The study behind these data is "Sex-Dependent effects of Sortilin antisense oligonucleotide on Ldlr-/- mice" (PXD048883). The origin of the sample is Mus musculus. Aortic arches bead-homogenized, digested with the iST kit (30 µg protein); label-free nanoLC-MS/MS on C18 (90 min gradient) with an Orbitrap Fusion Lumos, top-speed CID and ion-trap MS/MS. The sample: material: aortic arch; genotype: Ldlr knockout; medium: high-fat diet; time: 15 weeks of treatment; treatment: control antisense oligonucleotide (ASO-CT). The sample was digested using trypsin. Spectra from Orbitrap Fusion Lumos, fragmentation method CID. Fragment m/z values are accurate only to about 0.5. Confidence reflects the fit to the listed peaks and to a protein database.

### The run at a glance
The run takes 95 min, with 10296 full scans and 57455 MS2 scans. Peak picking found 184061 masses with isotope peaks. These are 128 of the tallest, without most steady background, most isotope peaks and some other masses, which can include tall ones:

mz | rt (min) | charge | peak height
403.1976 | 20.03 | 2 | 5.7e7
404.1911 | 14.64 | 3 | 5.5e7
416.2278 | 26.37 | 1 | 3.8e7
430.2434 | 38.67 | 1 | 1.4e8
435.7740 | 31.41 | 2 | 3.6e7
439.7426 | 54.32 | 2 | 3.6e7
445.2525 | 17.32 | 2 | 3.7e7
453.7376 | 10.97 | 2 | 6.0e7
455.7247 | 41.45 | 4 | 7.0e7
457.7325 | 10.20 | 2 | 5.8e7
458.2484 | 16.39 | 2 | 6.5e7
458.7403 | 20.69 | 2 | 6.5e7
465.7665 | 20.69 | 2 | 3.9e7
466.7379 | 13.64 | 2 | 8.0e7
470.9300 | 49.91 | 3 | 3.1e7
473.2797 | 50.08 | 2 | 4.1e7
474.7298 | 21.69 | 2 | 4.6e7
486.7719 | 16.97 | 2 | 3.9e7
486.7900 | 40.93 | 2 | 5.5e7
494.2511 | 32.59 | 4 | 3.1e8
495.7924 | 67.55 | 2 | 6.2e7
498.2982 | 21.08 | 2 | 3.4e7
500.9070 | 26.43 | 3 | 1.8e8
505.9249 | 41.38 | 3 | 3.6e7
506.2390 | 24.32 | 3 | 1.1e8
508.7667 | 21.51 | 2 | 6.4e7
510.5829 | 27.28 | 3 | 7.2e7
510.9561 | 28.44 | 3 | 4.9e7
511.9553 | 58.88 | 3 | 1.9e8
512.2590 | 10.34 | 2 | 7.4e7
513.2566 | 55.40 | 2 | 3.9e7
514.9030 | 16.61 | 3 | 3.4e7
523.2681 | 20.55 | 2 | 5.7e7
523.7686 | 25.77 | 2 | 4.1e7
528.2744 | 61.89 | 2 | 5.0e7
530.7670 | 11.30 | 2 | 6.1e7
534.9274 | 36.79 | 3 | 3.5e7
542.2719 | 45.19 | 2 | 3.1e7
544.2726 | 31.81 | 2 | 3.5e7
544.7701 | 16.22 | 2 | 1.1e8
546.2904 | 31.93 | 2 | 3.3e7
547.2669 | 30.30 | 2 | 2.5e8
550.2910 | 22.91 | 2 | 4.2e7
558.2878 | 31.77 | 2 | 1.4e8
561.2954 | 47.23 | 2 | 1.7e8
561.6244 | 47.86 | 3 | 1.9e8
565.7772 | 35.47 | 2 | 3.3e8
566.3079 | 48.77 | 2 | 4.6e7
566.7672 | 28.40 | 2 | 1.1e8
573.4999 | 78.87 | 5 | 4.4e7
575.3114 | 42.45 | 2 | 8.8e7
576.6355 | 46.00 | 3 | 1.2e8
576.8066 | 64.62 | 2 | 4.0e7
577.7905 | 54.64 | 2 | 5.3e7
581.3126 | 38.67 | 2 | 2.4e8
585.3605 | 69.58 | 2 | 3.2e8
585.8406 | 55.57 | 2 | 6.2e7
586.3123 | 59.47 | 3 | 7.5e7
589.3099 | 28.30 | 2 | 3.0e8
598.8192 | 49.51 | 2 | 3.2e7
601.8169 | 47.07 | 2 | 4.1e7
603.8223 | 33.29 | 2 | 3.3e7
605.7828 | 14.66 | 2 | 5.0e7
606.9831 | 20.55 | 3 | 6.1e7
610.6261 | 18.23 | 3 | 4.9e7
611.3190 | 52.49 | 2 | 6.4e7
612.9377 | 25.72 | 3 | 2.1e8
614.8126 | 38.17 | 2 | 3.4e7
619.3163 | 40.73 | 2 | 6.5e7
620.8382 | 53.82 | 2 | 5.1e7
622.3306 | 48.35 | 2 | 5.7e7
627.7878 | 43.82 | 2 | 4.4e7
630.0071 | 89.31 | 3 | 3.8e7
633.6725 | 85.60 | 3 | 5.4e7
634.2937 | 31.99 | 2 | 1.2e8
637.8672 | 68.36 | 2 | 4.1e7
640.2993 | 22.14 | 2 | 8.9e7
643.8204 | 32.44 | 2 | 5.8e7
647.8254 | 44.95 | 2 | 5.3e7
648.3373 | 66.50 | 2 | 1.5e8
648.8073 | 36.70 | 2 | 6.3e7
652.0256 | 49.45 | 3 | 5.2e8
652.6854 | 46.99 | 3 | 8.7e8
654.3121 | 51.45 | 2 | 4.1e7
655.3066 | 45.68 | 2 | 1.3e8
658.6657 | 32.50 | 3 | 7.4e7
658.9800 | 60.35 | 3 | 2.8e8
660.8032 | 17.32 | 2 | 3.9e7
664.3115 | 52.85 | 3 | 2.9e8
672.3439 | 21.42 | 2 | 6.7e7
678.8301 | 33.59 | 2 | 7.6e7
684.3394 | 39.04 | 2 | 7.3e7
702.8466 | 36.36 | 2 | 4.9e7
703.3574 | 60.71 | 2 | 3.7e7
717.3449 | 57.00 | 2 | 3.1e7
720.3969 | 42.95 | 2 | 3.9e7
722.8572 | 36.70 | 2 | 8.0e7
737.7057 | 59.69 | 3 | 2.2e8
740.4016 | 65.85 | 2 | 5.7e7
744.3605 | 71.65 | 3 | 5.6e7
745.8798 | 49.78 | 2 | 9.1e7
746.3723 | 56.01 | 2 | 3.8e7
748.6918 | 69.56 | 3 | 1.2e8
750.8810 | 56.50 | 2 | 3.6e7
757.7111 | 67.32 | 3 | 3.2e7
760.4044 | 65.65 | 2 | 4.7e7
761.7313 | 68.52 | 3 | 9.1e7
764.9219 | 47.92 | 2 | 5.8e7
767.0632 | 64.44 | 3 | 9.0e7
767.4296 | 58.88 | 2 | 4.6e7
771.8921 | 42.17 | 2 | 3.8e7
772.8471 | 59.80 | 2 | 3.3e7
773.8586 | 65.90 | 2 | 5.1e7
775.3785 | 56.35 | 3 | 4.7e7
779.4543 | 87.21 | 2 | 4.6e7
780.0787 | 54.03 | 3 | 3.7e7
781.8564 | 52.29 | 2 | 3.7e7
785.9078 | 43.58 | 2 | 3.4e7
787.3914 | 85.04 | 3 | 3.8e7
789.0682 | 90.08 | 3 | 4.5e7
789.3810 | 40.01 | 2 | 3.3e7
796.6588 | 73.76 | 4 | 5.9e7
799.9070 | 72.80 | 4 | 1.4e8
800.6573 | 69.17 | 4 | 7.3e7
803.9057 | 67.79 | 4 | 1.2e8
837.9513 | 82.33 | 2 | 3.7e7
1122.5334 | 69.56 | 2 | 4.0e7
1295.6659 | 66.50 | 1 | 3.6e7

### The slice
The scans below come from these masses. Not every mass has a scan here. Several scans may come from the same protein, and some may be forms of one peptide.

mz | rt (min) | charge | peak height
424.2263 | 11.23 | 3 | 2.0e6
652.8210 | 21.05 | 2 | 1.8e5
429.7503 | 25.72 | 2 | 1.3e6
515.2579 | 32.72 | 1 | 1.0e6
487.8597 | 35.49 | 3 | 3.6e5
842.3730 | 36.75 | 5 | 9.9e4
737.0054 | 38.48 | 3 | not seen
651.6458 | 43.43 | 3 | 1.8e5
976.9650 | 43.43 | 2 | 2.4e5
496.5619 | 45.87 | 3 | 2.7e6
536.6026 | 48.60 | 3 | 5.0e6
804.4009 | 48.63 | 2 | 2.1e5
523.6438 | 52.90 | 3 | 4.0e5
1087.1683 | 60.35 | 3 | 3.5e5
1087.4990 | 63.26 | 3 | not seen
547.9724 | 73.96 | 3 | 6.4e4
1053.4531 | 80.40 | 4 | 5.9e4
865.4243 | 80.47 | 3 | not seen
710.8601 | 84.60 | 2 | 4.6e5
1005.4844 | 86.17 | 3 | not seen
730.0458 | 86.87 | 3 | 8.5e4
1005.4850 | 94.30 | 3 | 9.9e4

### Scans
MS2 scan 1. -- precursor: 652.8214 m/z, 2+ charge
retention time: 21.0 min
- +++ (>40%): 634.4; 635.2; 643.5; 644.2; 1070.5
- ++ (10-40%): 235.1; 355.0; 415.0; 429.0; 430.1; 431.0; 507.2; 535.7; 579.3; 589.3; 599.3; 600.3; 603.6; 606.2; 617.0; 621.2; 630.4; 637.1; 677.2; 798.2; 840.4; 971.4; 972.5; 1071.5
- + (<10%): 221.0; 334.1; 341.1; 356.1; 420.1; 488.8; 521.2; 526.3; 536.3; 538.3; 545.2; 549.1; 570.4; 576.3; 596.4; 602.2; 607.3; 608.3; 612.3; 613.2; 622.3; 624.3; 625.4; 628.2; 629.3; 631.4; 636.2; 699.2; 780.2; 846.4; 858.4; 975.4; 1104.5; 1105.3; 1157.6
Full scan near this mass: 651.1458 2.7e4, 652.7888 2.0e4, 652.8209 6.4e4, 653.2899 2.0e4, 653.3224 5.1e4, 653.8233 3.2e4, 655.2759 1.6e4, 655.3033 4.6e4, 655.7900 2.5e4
Candidate: VTEENRELVSE - very high
Fragment assignments: [(235.1, "y2+"), (334.1, "y3+"), (576.3, "y5+"), (579.3, "b10++"), (603.6, "y10++"), (643.5, "parent-H2O++"), (840.4, "b7-H2O+"), (846.4, "y7+"), (858.4, "b7+"), (971.4, "b8+"), (972.5, "b8+ 13C"), (975.4, "y8+"), (1070.5, "b9+"), (1071.5, "b9+ 13C"), (1104.5, "y9+"), (1157.6, "b10+")]

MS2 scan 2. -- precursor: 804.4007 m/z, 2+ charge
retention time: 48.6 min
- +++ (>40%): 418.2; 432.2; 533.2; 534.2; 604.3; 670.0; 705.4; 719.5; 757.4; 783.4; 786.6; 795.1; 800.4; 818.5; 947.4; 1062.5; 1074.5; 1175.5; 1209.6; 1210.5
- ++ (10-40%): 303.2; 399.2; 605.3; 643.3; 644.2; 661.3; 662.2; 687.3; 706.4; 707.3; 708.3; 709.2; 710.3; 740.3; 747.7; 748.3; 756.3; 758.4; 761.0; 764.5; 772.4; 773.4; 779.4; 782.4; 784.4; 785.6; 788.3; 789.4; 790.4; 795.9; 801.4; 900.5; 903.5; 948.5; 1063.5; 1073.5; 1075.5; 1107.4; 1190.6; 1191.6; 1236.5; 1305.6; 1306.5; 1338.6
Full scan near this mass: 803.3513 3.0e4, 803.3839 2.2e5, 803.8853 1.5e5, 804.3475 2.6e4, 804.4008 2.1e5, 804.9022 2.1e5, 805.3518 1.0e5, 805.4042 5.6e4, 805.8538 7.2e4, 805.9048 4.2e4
Candidate: LGVEFDEITADDRK - very high
Fragment assignments: [(303.2, "y2+"), (399.2, "b4+"), (418.2, "y3+"), (533.2, "y4+"), (604.3, "y5+"), (643.3, "b6-H2O+"), (661.3, "b6+"), (662.2, "b6+ 13C"), (670.0, "y11++"), (687.3, "y6-H2O+"), (705.4, "y6+"), (706.4, "y6+ 13C"), (719.5, "y12++"), (772.4, "b7-H2O+"), (818.5, "y7+"), (903.5, "b8+"), (947.4, "y8+"), (948.5, "y8+ 13C"), (1062.5, "y9+"), (1063.5, "y9+ 13C"), (1190.6, "b11+"), (1209.6, "y10+"), (1210.5, "y10+ 13C"), (1305.6, "b12+"), (1306.5, "b12+ 13C"), (1338.6, "y11+")]

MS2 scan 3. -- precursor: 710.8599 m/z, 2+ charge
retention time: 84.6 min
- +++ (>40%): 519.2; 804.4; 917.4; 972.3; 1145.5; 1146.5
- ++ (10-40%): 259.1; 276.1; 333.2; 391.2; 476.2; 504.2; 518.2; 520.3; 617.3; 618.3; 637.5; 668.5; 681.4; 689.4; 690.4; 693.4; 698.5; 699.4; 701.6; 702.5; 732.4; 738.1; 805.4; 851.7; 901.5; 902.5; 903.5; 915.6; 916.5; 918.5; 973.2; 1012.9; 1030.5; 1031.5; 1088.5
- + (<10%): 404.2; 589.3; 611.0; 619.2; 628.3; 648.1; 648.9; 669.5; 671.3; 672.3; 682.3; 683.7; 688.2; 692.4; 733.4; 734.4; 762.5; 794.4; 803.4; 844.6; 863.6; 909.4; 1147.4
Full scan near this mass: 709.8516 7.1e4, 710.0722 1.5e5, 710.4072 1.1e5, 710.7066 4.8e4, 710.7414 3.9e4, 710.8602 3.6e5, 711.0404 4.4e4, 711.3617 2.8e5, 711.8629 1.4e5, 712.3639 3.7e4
Candidate: FQDLLDAVWADK - very high
Fragment assignments: [(259.1, "b2-NH3+"), (276.1, "b2+"), (333.2, "y3+"), (391.2, "b3+"), (476.2, "a4+"), (504.2, "b4+"), (519.2, "y4+"), (520.3, "y4+ 13C"), (589.3, "a5+"), (617.3, "b5+"), (618.3, "y5+"), (619.2, "y5+ 13C"), (628.3, "y11-H2O++"), (637.5, "y11++"), (671.3, "y6-H2O+"), (672.3, "y6-NH3+"), (689.4, "y6+"), (690.4, "y6+ 13C"), (732.4, "b6+"), (803.4, "b7+"), (804.4, "y7+"), (805.4, "y7+ 13C"), (902.5, "b8+"), (903.5, "b8+ 13C"), (917.4, "y8+"), (918.5, "y8+ 13C"), (1030.5, "y9+"), (1031.5, "y9+ 13C"), (1088.5, "b9+"), (1145.5, "y10+"), (1146.5, "y10+ 13C")]

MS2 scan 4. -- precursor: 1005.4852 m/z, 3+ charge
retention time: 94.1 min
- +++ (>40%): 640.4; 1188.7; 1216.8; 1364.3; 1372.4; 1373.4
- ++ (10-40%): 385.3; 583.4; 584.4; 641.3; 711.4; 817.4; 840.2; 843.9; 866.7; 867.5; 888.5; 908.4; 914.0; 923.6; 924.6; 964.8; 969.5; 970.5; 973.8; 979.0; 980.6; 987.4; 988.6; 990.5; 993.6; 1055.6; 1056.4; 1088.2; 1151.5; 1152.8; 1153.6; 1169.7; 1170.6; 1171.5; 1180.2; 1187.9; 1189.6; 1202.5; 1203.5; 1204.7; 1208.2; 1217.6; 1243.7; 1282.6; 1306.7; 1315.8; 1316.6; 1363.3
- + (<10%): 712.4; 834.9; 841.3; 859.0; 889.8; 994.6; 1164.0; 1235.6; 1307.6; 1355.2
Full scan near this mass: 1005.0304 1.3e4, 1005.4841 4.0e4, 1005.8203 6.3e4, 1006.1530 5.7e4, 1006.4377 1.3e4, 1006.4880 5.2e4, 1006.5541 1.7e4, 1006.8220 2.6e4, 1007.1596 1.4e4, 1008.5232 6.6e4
Candidate: EDANVFASAM(ox)MHALEVLNSQEAGPTLPR - low; or EDANVFASAMM(ox)HALEVLNSQEAGPTLPR - low
The site of the modification is ambiguous.
Fragment assignments (best match): [(385.3, "y3+"), (583.4, "y5+"), (584.4, "y5+ 13C"), (640.4, "y6+"), (641.3, "y6+ 13C"), (711.4, "y7+"), (712.4, "y7+ 13C"), (817.4, "b15++ or b8-NH3+"), (866.7, "b16++"), (923.6, "b17++"), (980.6, "b18++"), (1055.6, "y10+ or y19++"), (1088.2, "b20++"), (1151.5, "y11-H2O+"), (1152.8, "b21++"), (1169.7, "y11+"), (1170.6, "y11+ 13C"), (1187.9, "b22++"), (1216.8, "b23++"), (1243.7, "y23++"), (1282.6, "y12+"), (1306.7, "b25-H2O++"), (1315.8, "b25++"), (1363.3, "b26-H2O++"), (1372.4, "b26++")]

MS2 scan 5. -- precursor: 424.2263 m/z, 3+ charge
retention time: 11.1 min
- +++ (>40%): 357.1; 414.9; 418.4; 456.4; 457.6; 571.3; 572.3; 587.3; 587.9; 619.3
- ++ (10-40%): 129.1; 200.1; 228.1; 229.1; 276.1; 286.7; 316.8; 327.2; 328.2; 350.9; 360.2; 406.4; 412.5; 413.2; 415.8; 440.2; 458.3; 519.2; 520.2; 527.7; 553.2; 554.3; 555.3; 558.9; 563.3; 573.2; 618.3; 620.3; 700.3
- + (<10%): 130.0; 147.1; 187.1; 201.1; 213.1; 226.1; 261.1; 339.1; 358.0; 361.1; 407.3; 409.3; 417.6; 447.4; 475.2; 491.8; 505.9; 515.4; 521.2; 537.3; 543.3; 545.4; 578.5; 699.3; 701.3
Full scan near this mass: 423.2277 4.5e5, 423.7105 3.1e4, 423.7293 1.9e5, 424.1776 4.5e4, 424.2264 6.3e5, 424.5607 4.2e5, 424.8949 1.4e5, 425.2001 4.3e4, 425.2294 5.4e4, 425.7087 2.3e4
Candidate: QAAADGGRSPRGK - low
Fragment assignments: [(129.1, "y1-H2O+"), (147.1, "y1+"), (187.1, "y2-NH3+"), (200.1, "b2+"), (350.9, "y6++"), (360.2, "y3+"), (361.1, "y3+ 13C"), (418.4, "parent-H2O+++"), (440.2, "b5-NH3+ or y4-NH3+"), (456.4, "b10++"), (571.3, "b7+"), (572.3, "y12++"), (700.3, "y6+"), (701.3, "y6+ 13C")]

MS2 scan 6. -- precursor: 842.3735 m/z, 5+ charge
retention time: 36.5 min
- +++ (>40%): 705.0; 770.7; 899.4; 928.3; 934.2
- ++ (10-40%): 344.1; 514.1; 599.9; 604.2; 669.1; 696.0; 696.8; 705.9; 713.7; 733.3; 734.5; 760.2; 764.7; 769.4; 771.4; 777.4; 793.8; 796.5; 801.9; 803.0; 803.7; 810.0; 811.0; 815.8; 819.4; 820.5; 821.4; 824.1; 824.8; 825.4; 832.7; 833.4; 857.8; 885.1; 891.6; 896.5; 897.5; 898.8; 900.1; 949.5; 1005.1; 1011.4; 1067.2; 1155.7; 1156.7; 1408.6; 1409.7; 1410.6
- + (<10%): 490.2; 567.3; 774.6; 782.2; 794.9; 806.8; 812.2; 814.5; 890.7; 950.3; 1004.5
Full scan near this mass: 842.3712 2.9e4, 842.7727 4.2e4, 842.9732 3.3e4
Candidate: KP(ox)GYIHGGAASTTHGDMVPEDGDPYTQPEDGNYENESVR picked at isotope +1 - moderate; or KPGYIHGGAASTTHGDM(ox)VPEDGDPYTQPEDGNYENESVR picked at isotope +1 - very low
The site of the modification is ambiguous.
Fragment assignments (best match): [(490.2, "y4+"), (604.2, "y5+"), (705.0, "y12++"), (713.7, "b21+++"), (733.3, "y6+"), (769.4, "b7+"), (770.7, "b23+++"), (819.4, "y14++"), (857.8, "b25+++"), (896.5, "y7+"), (899.4, "b18++"), (949.5, "y16++"), (1155.7, "b23++"), (1408.6, "y12+"), (1409.7, "y12+ 13C")]

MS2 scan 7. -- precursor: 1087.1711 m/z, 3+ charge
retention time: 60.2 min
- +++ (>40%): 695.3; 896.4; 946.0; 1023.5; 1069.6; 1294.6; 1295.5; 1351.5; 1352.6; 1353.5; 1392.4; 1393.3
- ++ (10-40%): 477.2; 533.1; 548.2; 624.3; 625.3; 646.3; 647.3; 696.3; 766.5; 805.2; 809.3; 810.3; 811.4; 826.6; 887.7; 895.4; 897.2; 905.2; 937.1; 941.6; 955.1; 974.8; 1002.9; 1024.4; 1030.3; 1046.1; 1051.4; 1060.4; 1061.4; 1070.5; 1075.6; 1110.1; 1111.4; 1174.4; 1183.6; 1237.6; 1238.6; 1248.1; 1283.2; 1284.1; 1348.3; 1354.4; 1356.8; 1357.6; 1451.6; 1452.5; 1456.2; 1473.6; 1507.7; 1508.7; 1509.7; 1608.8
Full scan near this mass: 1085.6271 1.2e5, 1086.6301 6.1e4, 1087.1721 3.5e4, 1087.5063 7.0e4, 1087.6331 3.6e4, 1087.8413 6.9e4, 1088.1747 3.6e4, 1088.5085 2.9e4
Candidate: SASAC(cam)PTPTHTPQDSLTGVGGDVQEAFAQSSR - very high
Fragment assignments: [(477.2, "b5+ or y4+"), (548.2, "y5+"), (695.3, "y6+"), (766.5, "y7+"), (805.2, "y16++"), (826.6, "b16++"), (895.4, "y8+"), (896.4, "y26+++ or b18-H2O++"), (905.2, "y18++ or b18++"), (946.0, "b19-H2O++"), (955.1, "b19++"), (1023.5, "y9+"), (1024.4, "y9+ 13C"), (1069.6, "b22++"), (1110.1, "b23-H2O++"), (1111.4, "b11+"), (1237.6, "y11+"), (1238.6, "b25-H2O++"), (1283.2, "b26++"), (1294.6, "y12+"), (1295.5, "y12+ 13C"), (1351.5, "y13+"), (1352.6, "y13+ 13C"), (1356.8, "b27++"), (1392.4, "y27++ or b28++"), (1451.6, "b14+"), (1452.5, "b14+ 13C"), (1456.2, "b29++"), (1507.7, "y15+"), (1608.8, "y16+")]

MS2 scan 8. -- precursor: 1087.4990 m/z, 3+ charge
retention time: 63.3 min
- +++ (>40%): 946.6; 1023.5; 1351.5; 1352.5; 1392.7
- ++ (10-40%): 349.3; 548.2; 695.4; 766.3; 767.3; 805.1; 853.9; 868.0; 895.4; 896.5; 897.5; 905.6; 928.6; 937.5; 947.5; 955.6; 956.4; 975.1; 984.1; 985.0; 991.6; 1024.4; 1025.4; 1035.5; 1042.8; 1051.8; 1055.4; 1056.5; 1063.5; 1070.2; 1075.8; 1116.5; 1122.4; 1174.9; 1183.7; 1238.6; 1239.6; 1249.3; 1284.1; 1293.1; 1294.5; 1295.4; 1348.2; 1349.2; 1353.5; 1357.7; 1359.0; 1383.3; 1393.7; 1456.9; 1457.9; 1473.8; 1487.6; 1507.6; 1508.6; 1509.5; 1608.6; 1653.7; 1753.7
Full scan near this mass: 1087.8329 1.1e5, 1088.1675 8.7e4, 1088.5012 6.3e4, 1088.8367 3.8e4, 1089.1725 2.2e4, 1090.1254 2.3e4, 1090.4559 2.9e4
Against scan 7, this peptide measures about 0.98 Da heavier. Recurring here: that scan's y7+, y8+, y9+, y12+, y13+, y15+, y16+ and y16++.
Candidate: SASAC(cam)PTPTHTPQ(deam)DSLTGVGGDVQEAFAQSSR - high
Fragment assignments: [(349.3, "y3+"), (548.2, "y5+"), (695.4, "y6+"), (766.3, "y7+"), (767.3, "y7+ 13C"), (805.1, "y16++"), (895.4, "y8+"), (896.5, "y8+ 13C"), (946.6, "b19-H2O++"), (955.6, "b19++"), (975.1, "b20-H2O++"), (984.1, "b20++"), (1023.5, "y9+"), (1024.4, "y9+ 13C"), (1070.2, "b22++"), (1075.8, "y21++"), (1122.4, "y10+"), (1183.7, "b24++"), (1294.5, "y12+"), (1295.4, "y12+ 13C"), (1348.2, "b27-H2O++"), (1351.5, "y13+"), (1352.5, "y13+ 13C"), (1392.7, "b28++ or y27++"), (1456.9, "b29++"), (1507.6, "y15+"), (1508.6, "y15+ 13C"), (1608.6, "y16+"), (1753.7, "b17+")]

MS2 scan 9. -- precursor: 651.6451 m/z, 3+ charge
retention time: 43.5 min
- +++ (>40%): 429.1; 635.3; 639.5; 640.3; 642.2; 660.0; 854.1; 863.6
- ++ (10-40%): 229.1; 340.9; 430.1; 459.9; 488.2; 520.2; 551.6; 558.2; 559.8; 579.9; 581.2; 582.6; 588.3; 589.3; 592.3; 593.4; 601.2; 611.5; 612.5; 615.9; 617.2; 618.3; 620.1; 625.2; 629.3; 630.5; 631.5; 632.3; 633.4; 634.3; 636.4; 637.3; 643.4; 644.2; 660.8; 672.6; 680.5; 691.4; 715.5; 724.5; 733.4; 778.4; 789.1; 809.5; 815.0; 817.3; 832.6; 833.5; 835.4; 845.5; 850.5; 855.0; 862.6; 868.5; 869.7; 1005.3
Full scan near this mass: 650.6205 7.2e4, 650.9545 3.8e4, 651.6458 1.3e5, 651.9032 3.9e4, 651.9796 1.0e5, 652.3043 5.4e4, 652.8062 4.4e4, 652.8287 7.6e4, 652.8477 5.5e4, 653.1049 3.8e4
Candidate: VEDGSFPGGGNTGSVSLASSK - high
Fragment assignments: [(229.1, "b2+"), (488.2, "b5+"), (559.8, "b12++"), (588.3, "b13++"), (592.3, "y6+"), (593.4, "y6+ 13C"), (611.5, "y14++"), (617.2, "b6-H2O+"), (618.3, "b6-H2O+ 13C"), (635.3, "b6+"), (636.4, "b6+ 13C"), (660.0, "y15++"), (691.4, "y7+"), (733.4, "y16++"), (778.4, "y8+"), (835.4, "y9+")]

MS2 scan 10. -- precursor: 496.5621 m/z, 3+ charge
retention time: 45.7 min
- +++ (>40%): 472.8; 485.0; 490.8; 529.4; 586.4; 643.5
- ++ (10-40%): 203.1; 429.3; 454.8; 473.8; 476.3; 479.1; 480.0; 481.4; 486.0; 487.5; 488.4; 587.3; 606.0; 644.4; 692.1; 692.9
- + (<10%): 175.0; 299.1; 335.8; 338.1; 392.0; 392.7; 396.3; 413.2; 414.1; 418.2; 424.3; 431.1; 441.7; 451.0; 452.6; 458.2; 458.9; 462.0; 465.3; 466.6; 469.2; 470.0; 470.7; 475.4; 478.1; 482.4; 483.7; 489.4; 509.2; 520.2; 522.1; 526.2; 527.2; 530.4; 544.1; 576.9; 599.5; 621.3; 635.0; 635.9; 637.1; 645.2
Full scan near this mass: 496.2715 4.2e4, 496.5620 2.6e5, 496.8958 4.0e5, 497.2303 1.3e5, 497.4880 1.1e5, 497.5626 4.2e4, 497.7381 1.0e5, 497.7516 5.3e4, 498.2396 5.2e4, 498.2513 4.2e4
Candidate: GIDDKHWNSQC(cam)K - very low
Fragment assignments: [(490.8, "parent-H2O+++"), (522.1, "y4+"), (527.2, "b9++"), (529.4, "b5+"), (530.4, "b5+ 13C"), (544.1, "y8++")]

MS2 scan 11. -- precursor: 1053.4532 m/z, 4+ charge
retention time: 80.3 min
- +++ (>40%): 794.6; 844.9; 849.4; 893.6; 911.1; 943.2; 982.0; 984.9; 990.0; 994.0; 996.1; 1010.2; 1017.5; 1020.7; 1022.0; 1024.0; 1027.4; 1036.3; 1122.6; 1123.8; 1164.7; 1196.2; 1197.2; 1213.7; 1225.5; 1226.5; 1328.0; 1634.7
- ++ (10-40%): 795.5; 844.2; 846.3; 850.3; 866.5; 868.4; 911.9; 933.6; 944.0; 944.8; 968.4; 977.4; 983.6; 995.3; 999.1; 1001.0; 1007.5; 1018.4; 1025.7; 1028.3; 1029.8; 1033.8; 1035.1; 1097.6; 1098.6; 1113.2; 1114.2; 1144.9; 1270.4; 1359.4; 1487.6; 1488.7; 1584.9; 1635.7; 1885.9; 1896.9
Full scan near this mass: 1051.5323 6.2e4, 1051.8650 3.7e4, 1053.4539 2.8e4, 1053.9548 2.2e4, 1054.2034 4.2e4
Candidate: LGLGIDEDDPTVDDTSAAVTEEM(ox)PPLEGDDDTSRM(ox)EEVD - low
Fragment assignments: [(943.2, "b19++"), (1007.5, "b10-H2O+"), (1097.6, "y9+"), (1113.2, "y19++ or b22-H2O++"), (1122.6, "b22++"), (1196.2, "b23++"), (1213.7, "y21++"), (1225.5, "b12+"), (1226.5, "b12+ 13C"), (1328.0, "y24++"), (1584.9, "y29-H2O++")]

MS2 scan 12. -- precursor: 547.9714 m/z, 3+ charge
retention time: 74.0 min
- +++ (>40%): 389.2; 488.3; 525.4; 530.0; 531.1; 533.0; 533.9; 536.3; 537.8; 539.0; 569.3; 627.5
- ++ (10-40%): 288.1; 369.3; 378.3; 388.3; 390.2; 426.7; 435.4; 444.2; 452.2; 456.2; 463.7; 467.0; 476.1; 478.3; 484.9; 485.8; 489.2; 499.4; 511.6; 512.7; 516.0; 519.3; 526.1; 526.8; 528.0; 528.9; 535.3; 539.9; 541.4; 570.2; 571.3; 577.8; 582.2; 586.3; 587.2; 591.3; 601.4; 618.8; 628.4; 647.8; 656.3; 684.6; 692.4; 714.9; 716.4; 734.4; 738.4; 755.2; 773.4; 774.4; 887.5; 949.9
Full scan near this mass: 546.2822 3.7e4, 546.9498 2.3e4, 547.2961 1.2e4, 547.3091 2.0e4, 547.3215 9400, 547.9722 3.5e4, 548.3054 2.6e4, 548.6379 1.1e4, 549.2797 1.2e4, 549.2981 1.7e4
Candidate: PNMIISVNGDLVTIR - very high
Fragment assignments: [(288.1, "y2+"), (369.3, "b7-H2O++"), (378.3, "b7++ or y7-H2O++"), (389.2, "y3+"), (390.2, "y3+ 13C"), (435.4, "b8++ or y8-H2O++"), (444.2, "y8++"), (456.2, "b4+"), (463.7, "b9++"), (488.3, "y4+"), (489.2, "y4+ 13C"), (569.3, "b5+"), (570.2, "b5+ 13C"), (577.8, "b11++"), (601.4, "y5+"), (627.5, "b12++"), (656.3, "b6+"), (716.4, "y6+"), (734.4, "b14++"), (773.4, "y7+"), (887.5, "y8+")]

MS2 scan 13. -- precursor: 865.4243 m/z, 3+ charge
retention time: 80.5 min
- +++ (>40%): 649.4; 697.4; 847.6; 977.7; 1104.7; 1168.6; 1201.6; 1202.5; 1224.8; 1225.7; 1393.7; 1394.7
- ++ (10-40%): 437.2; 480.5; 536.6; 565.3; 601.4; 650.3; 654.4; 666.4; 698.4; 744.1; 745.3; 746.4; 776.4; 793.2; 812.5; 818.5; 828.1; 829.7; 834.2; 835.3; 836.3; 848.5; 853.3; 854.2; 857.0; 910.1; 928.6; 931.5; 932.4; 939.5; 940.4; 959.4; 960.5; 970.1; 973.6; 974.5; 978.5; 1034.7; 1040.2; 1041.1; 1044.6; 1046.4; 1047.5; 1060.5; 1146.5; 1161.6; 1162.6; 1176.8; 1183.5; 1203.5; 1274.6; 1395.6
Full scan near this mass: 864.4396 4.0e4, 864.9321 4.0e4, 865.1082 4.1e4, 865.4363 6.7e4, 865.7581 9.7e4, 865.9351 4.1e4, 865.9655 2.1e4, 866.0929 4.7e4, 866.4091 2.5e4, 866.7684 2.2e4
Candidate: HGLEVIYM(ox)IEPIDEYC(cam)VQ(deam)QLK - low; or HGLEVIYM(ox)IEPIDEYC(cam)VQQ(deam)LK - low
The site of the modification is ambiguous.
Fragment assignments (best match): [(437.2, "b4+"), (480.5, "b8++"), (601.4, "b10++"), (649.4, "b6+"), (697.4, "y11++"), (776.4, "y6+"), (812.5, "b7+"), (818.5, "y13++"), (910.1, "b15++"), (931.5, "a8+"), (939.5, "y7+"), (959.4, "b8+"), (973.6, "y15++"), (1044.6, "a9+"), (1183.5, "y9+"), (1201.6, "b10+"), (1202.5, "b10+ 13C"), (1224.8, "b20++"), (1393.7, "y11+"), (1394.7, "y11+ 13C")]

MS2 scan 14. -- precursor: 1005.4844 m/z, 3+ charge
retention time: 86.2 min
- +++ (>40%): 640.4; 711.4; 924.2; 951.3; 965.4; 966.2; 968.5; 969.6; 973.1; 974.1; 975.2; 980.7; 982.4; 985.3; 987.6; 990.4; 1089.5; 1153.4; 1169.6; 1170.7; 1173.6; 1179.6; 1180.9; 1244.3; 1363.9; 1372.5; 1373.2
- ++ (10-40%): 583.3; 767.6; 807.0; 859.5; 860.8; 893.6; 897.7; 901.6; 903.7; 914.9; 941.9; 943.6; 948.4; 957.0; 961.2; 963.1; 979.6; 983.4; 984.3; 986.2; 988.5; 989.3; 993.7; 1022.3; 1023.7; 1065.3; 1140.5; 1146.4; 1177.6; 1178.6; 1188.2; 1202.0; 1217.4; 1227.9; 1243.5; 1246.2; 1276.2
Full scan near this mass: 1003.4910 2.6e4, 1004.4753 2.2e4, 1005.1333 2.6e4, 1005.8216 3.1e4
Candidate: EDANVFASAM(ox)MHALEVLNSQEAGPTLPR - low; or EDANVFASAMM(ox)HALEVLNSQEAGPTLPR - low
The site of the modification is ambiguous.
Fragment assignments (best match): [(583.3, "y5+"), (640.4, "y6+"), (711.4, "y7+"), (968.5, "y9+"), (980.7, "b18++"), (982.4, "y18++"), (1169.6, "y11+"), (1170.7, "y11+ 13C"), (1188.2, "b22++"), (1243.5, "y23++"), (1372.5, "b26++")]

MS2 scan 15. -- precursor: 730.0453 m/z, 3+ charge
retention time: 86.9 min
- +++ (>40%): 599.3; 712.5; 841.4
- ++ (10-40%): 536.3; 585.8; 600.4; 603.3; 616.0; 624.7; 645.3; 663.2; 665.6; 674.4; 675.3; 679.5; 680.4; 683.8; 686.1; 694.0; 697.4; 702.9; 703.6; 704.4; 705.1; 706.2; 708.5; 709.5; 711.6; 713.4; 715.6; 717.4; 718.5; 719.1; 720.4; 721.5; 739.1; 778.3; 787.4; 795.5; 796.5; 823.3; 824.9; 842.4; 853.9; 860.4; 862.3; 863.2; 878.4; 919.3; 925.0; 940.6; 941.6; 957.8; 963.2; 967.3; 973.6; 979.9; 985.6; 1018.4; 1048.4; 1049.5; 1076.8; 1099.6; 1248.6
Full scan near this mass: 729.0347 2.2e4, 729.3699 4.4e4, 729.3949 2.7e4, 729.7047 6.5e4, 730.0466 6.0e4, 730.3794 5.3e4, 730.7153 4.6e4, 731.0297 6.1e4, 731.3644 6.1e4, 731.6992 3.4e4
Candidate: EIM(ox)DPLYGIAEVEIPNIQK - very high
Fragment assignments: [(599.3, "y5+"), (600.4, "y5+ 13C"), (624.7, "b11++"), (674.4, "b12++"), (712.5, "y6+"), (713.4, "y6+ 13C"), (739.1, "b13++"), (795.5, "b14++"), (841.4, "y7+"), (860.4, "b7-H2O+"), (878.4, "b7+"), (940.6, "y8+"), (957.8, "b17++"), (973.6, "y17++"), (1048.4, "b9+"), (1248.6, "b11+")]

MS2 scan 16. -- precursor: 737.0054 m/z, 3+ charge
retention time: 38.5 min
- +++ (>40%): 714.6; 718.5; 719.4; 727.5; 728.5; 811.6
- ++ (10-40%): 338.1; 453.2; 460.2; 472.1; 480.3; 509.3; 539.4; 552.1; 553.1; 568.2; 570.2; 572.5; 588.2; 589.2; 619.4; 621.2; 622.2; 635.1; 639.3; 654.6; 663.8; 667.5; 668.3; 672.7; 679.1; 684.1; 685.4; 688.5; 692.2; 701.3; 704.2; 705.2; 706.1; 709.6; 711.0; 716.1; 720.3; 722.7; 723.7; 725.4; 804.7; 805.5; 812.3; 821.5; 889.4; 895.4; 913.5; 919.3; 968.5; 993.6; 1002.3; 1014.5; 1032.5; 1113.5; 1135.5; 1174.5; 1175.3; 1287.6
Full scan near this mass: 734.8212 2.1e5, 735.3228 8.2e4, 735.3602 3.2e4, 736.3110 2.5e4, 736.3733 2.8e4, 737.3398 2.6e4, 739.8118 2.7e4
Candidate: STPSSQPSANGVQTEGLDYDR - very high
Fragment assignments: [(453.2, "y3+"), (460.2, "b5+"), (568.2, "y4+"), (570.2, "b6-H2O+"), (588.2, "b6+"), (621.2, "b13++"), (684.1, "y12++"), (685.4, "b7+"), (719.4, "y13++"), (727.5, "b15-H2O++"), (811.6, "y15++"), (821.5, "b17++"), (968.5, "y8+"), (1014.5, "b11+"), (1113.5, "b12+")]

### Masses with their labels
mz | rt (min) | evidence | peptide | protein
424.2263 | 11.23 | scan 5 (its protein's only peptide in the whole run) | QAAADGGRSPRGK (only a guess) | Etaa1, if the peptide is right (rests on one peptide)
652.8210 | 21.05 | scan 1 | VTEENRELVSE | Thbs1
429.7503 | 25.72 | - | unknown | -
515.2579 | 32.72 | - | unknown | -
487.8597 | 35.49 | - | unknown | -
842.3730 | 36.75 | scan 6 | KP(ox)GYIHGGAASTTHGDMVPEDGDPYTQPEDGNYENESVR picked at isotope +1 (site uncertain) | Dtna
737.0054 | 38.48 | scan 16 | STPSSQPSANGVQTEGLDYDR | Enah
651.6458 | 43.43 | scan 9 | VEDGSFPGGGNTGSVSLASSK | Enah
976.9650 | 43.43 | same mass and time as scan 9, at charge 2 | VEDGSFPGGGNTGSVSLASSK | Enah
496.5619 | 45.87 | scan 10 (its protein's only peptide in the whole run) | GIDDKHWNSQC(cam)K (only a guess) | Ntf3, if the peptide is right (rests on one peptide)
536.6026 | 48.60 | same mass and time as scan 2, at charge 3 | LGVEFDEITADDRK | Fabp4
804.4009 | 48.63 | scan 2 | LGVEFDEITADDRK | Fabp4
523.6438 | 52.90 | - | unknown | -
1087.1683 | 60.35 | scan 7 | SASAC(cam)PTPTHTPQDSLTGVGGDVQEAFAQSSR | Dtna
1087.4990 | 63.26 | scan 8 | SASAC(cam)PTPTHTPQ(deam)DSLTGVGGDVQEAFAQSSR | Dtna
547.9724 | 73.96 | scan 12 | PNMIISVNGDLVTIR | Fabp4
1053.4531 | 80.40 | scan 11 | LGLGIDEDDPTVDDTSAAVTEEM(ox)PPLEGDDDTSRM(ox)EEVD (uncertain) | Hsp90aa1, if the peptide is right
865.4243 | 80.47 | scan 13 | HGLEVIYM(ox)IEPIDEYC(cam)VQ(deam)QLK (site uncertain) | Hsp90aa1
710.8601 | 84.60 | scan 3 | FQDLLDAVWADK | Thbs1
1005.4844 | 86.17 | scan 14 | EDANVFASAM(ox)MHALEVLNSQEAGPTLPR (site uncertain) | a variant or close relative of Enah
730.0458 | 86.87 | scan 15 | EIM(ox)DPLYGIAEVEIPNIQK | Arhgap17
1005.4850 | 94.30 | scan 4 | EDANVFASAM(ox)MHALEVLNSQEAGPTLPR (site uncertain) | a variant or close relative of Enah

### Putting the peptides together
- Scans 1 and 3: 2 peptides of Thrombospondin-1 (Thbs1, P35441). These scans cover residues 75-86 and 301-311 of its 1170 residues.
- Scans 2 and 12: 2 peptides of Fatty acid-binding protein, adipocyte (Fabp4, P04117). These scans cover residues 39-53 and 67-80 of its 132 residues.
- Scans 4, 9, 14 and 16: 3 peptides of Protein enabled homolog (Enah, Q03173) or of its close relatives.
- Scans 6, 7 and 8: 2 peptides of Dystrobrevin alpha (Dtna, Q9D2N4). These scans cover residues 583-614 and 681-719 of its 746 residues.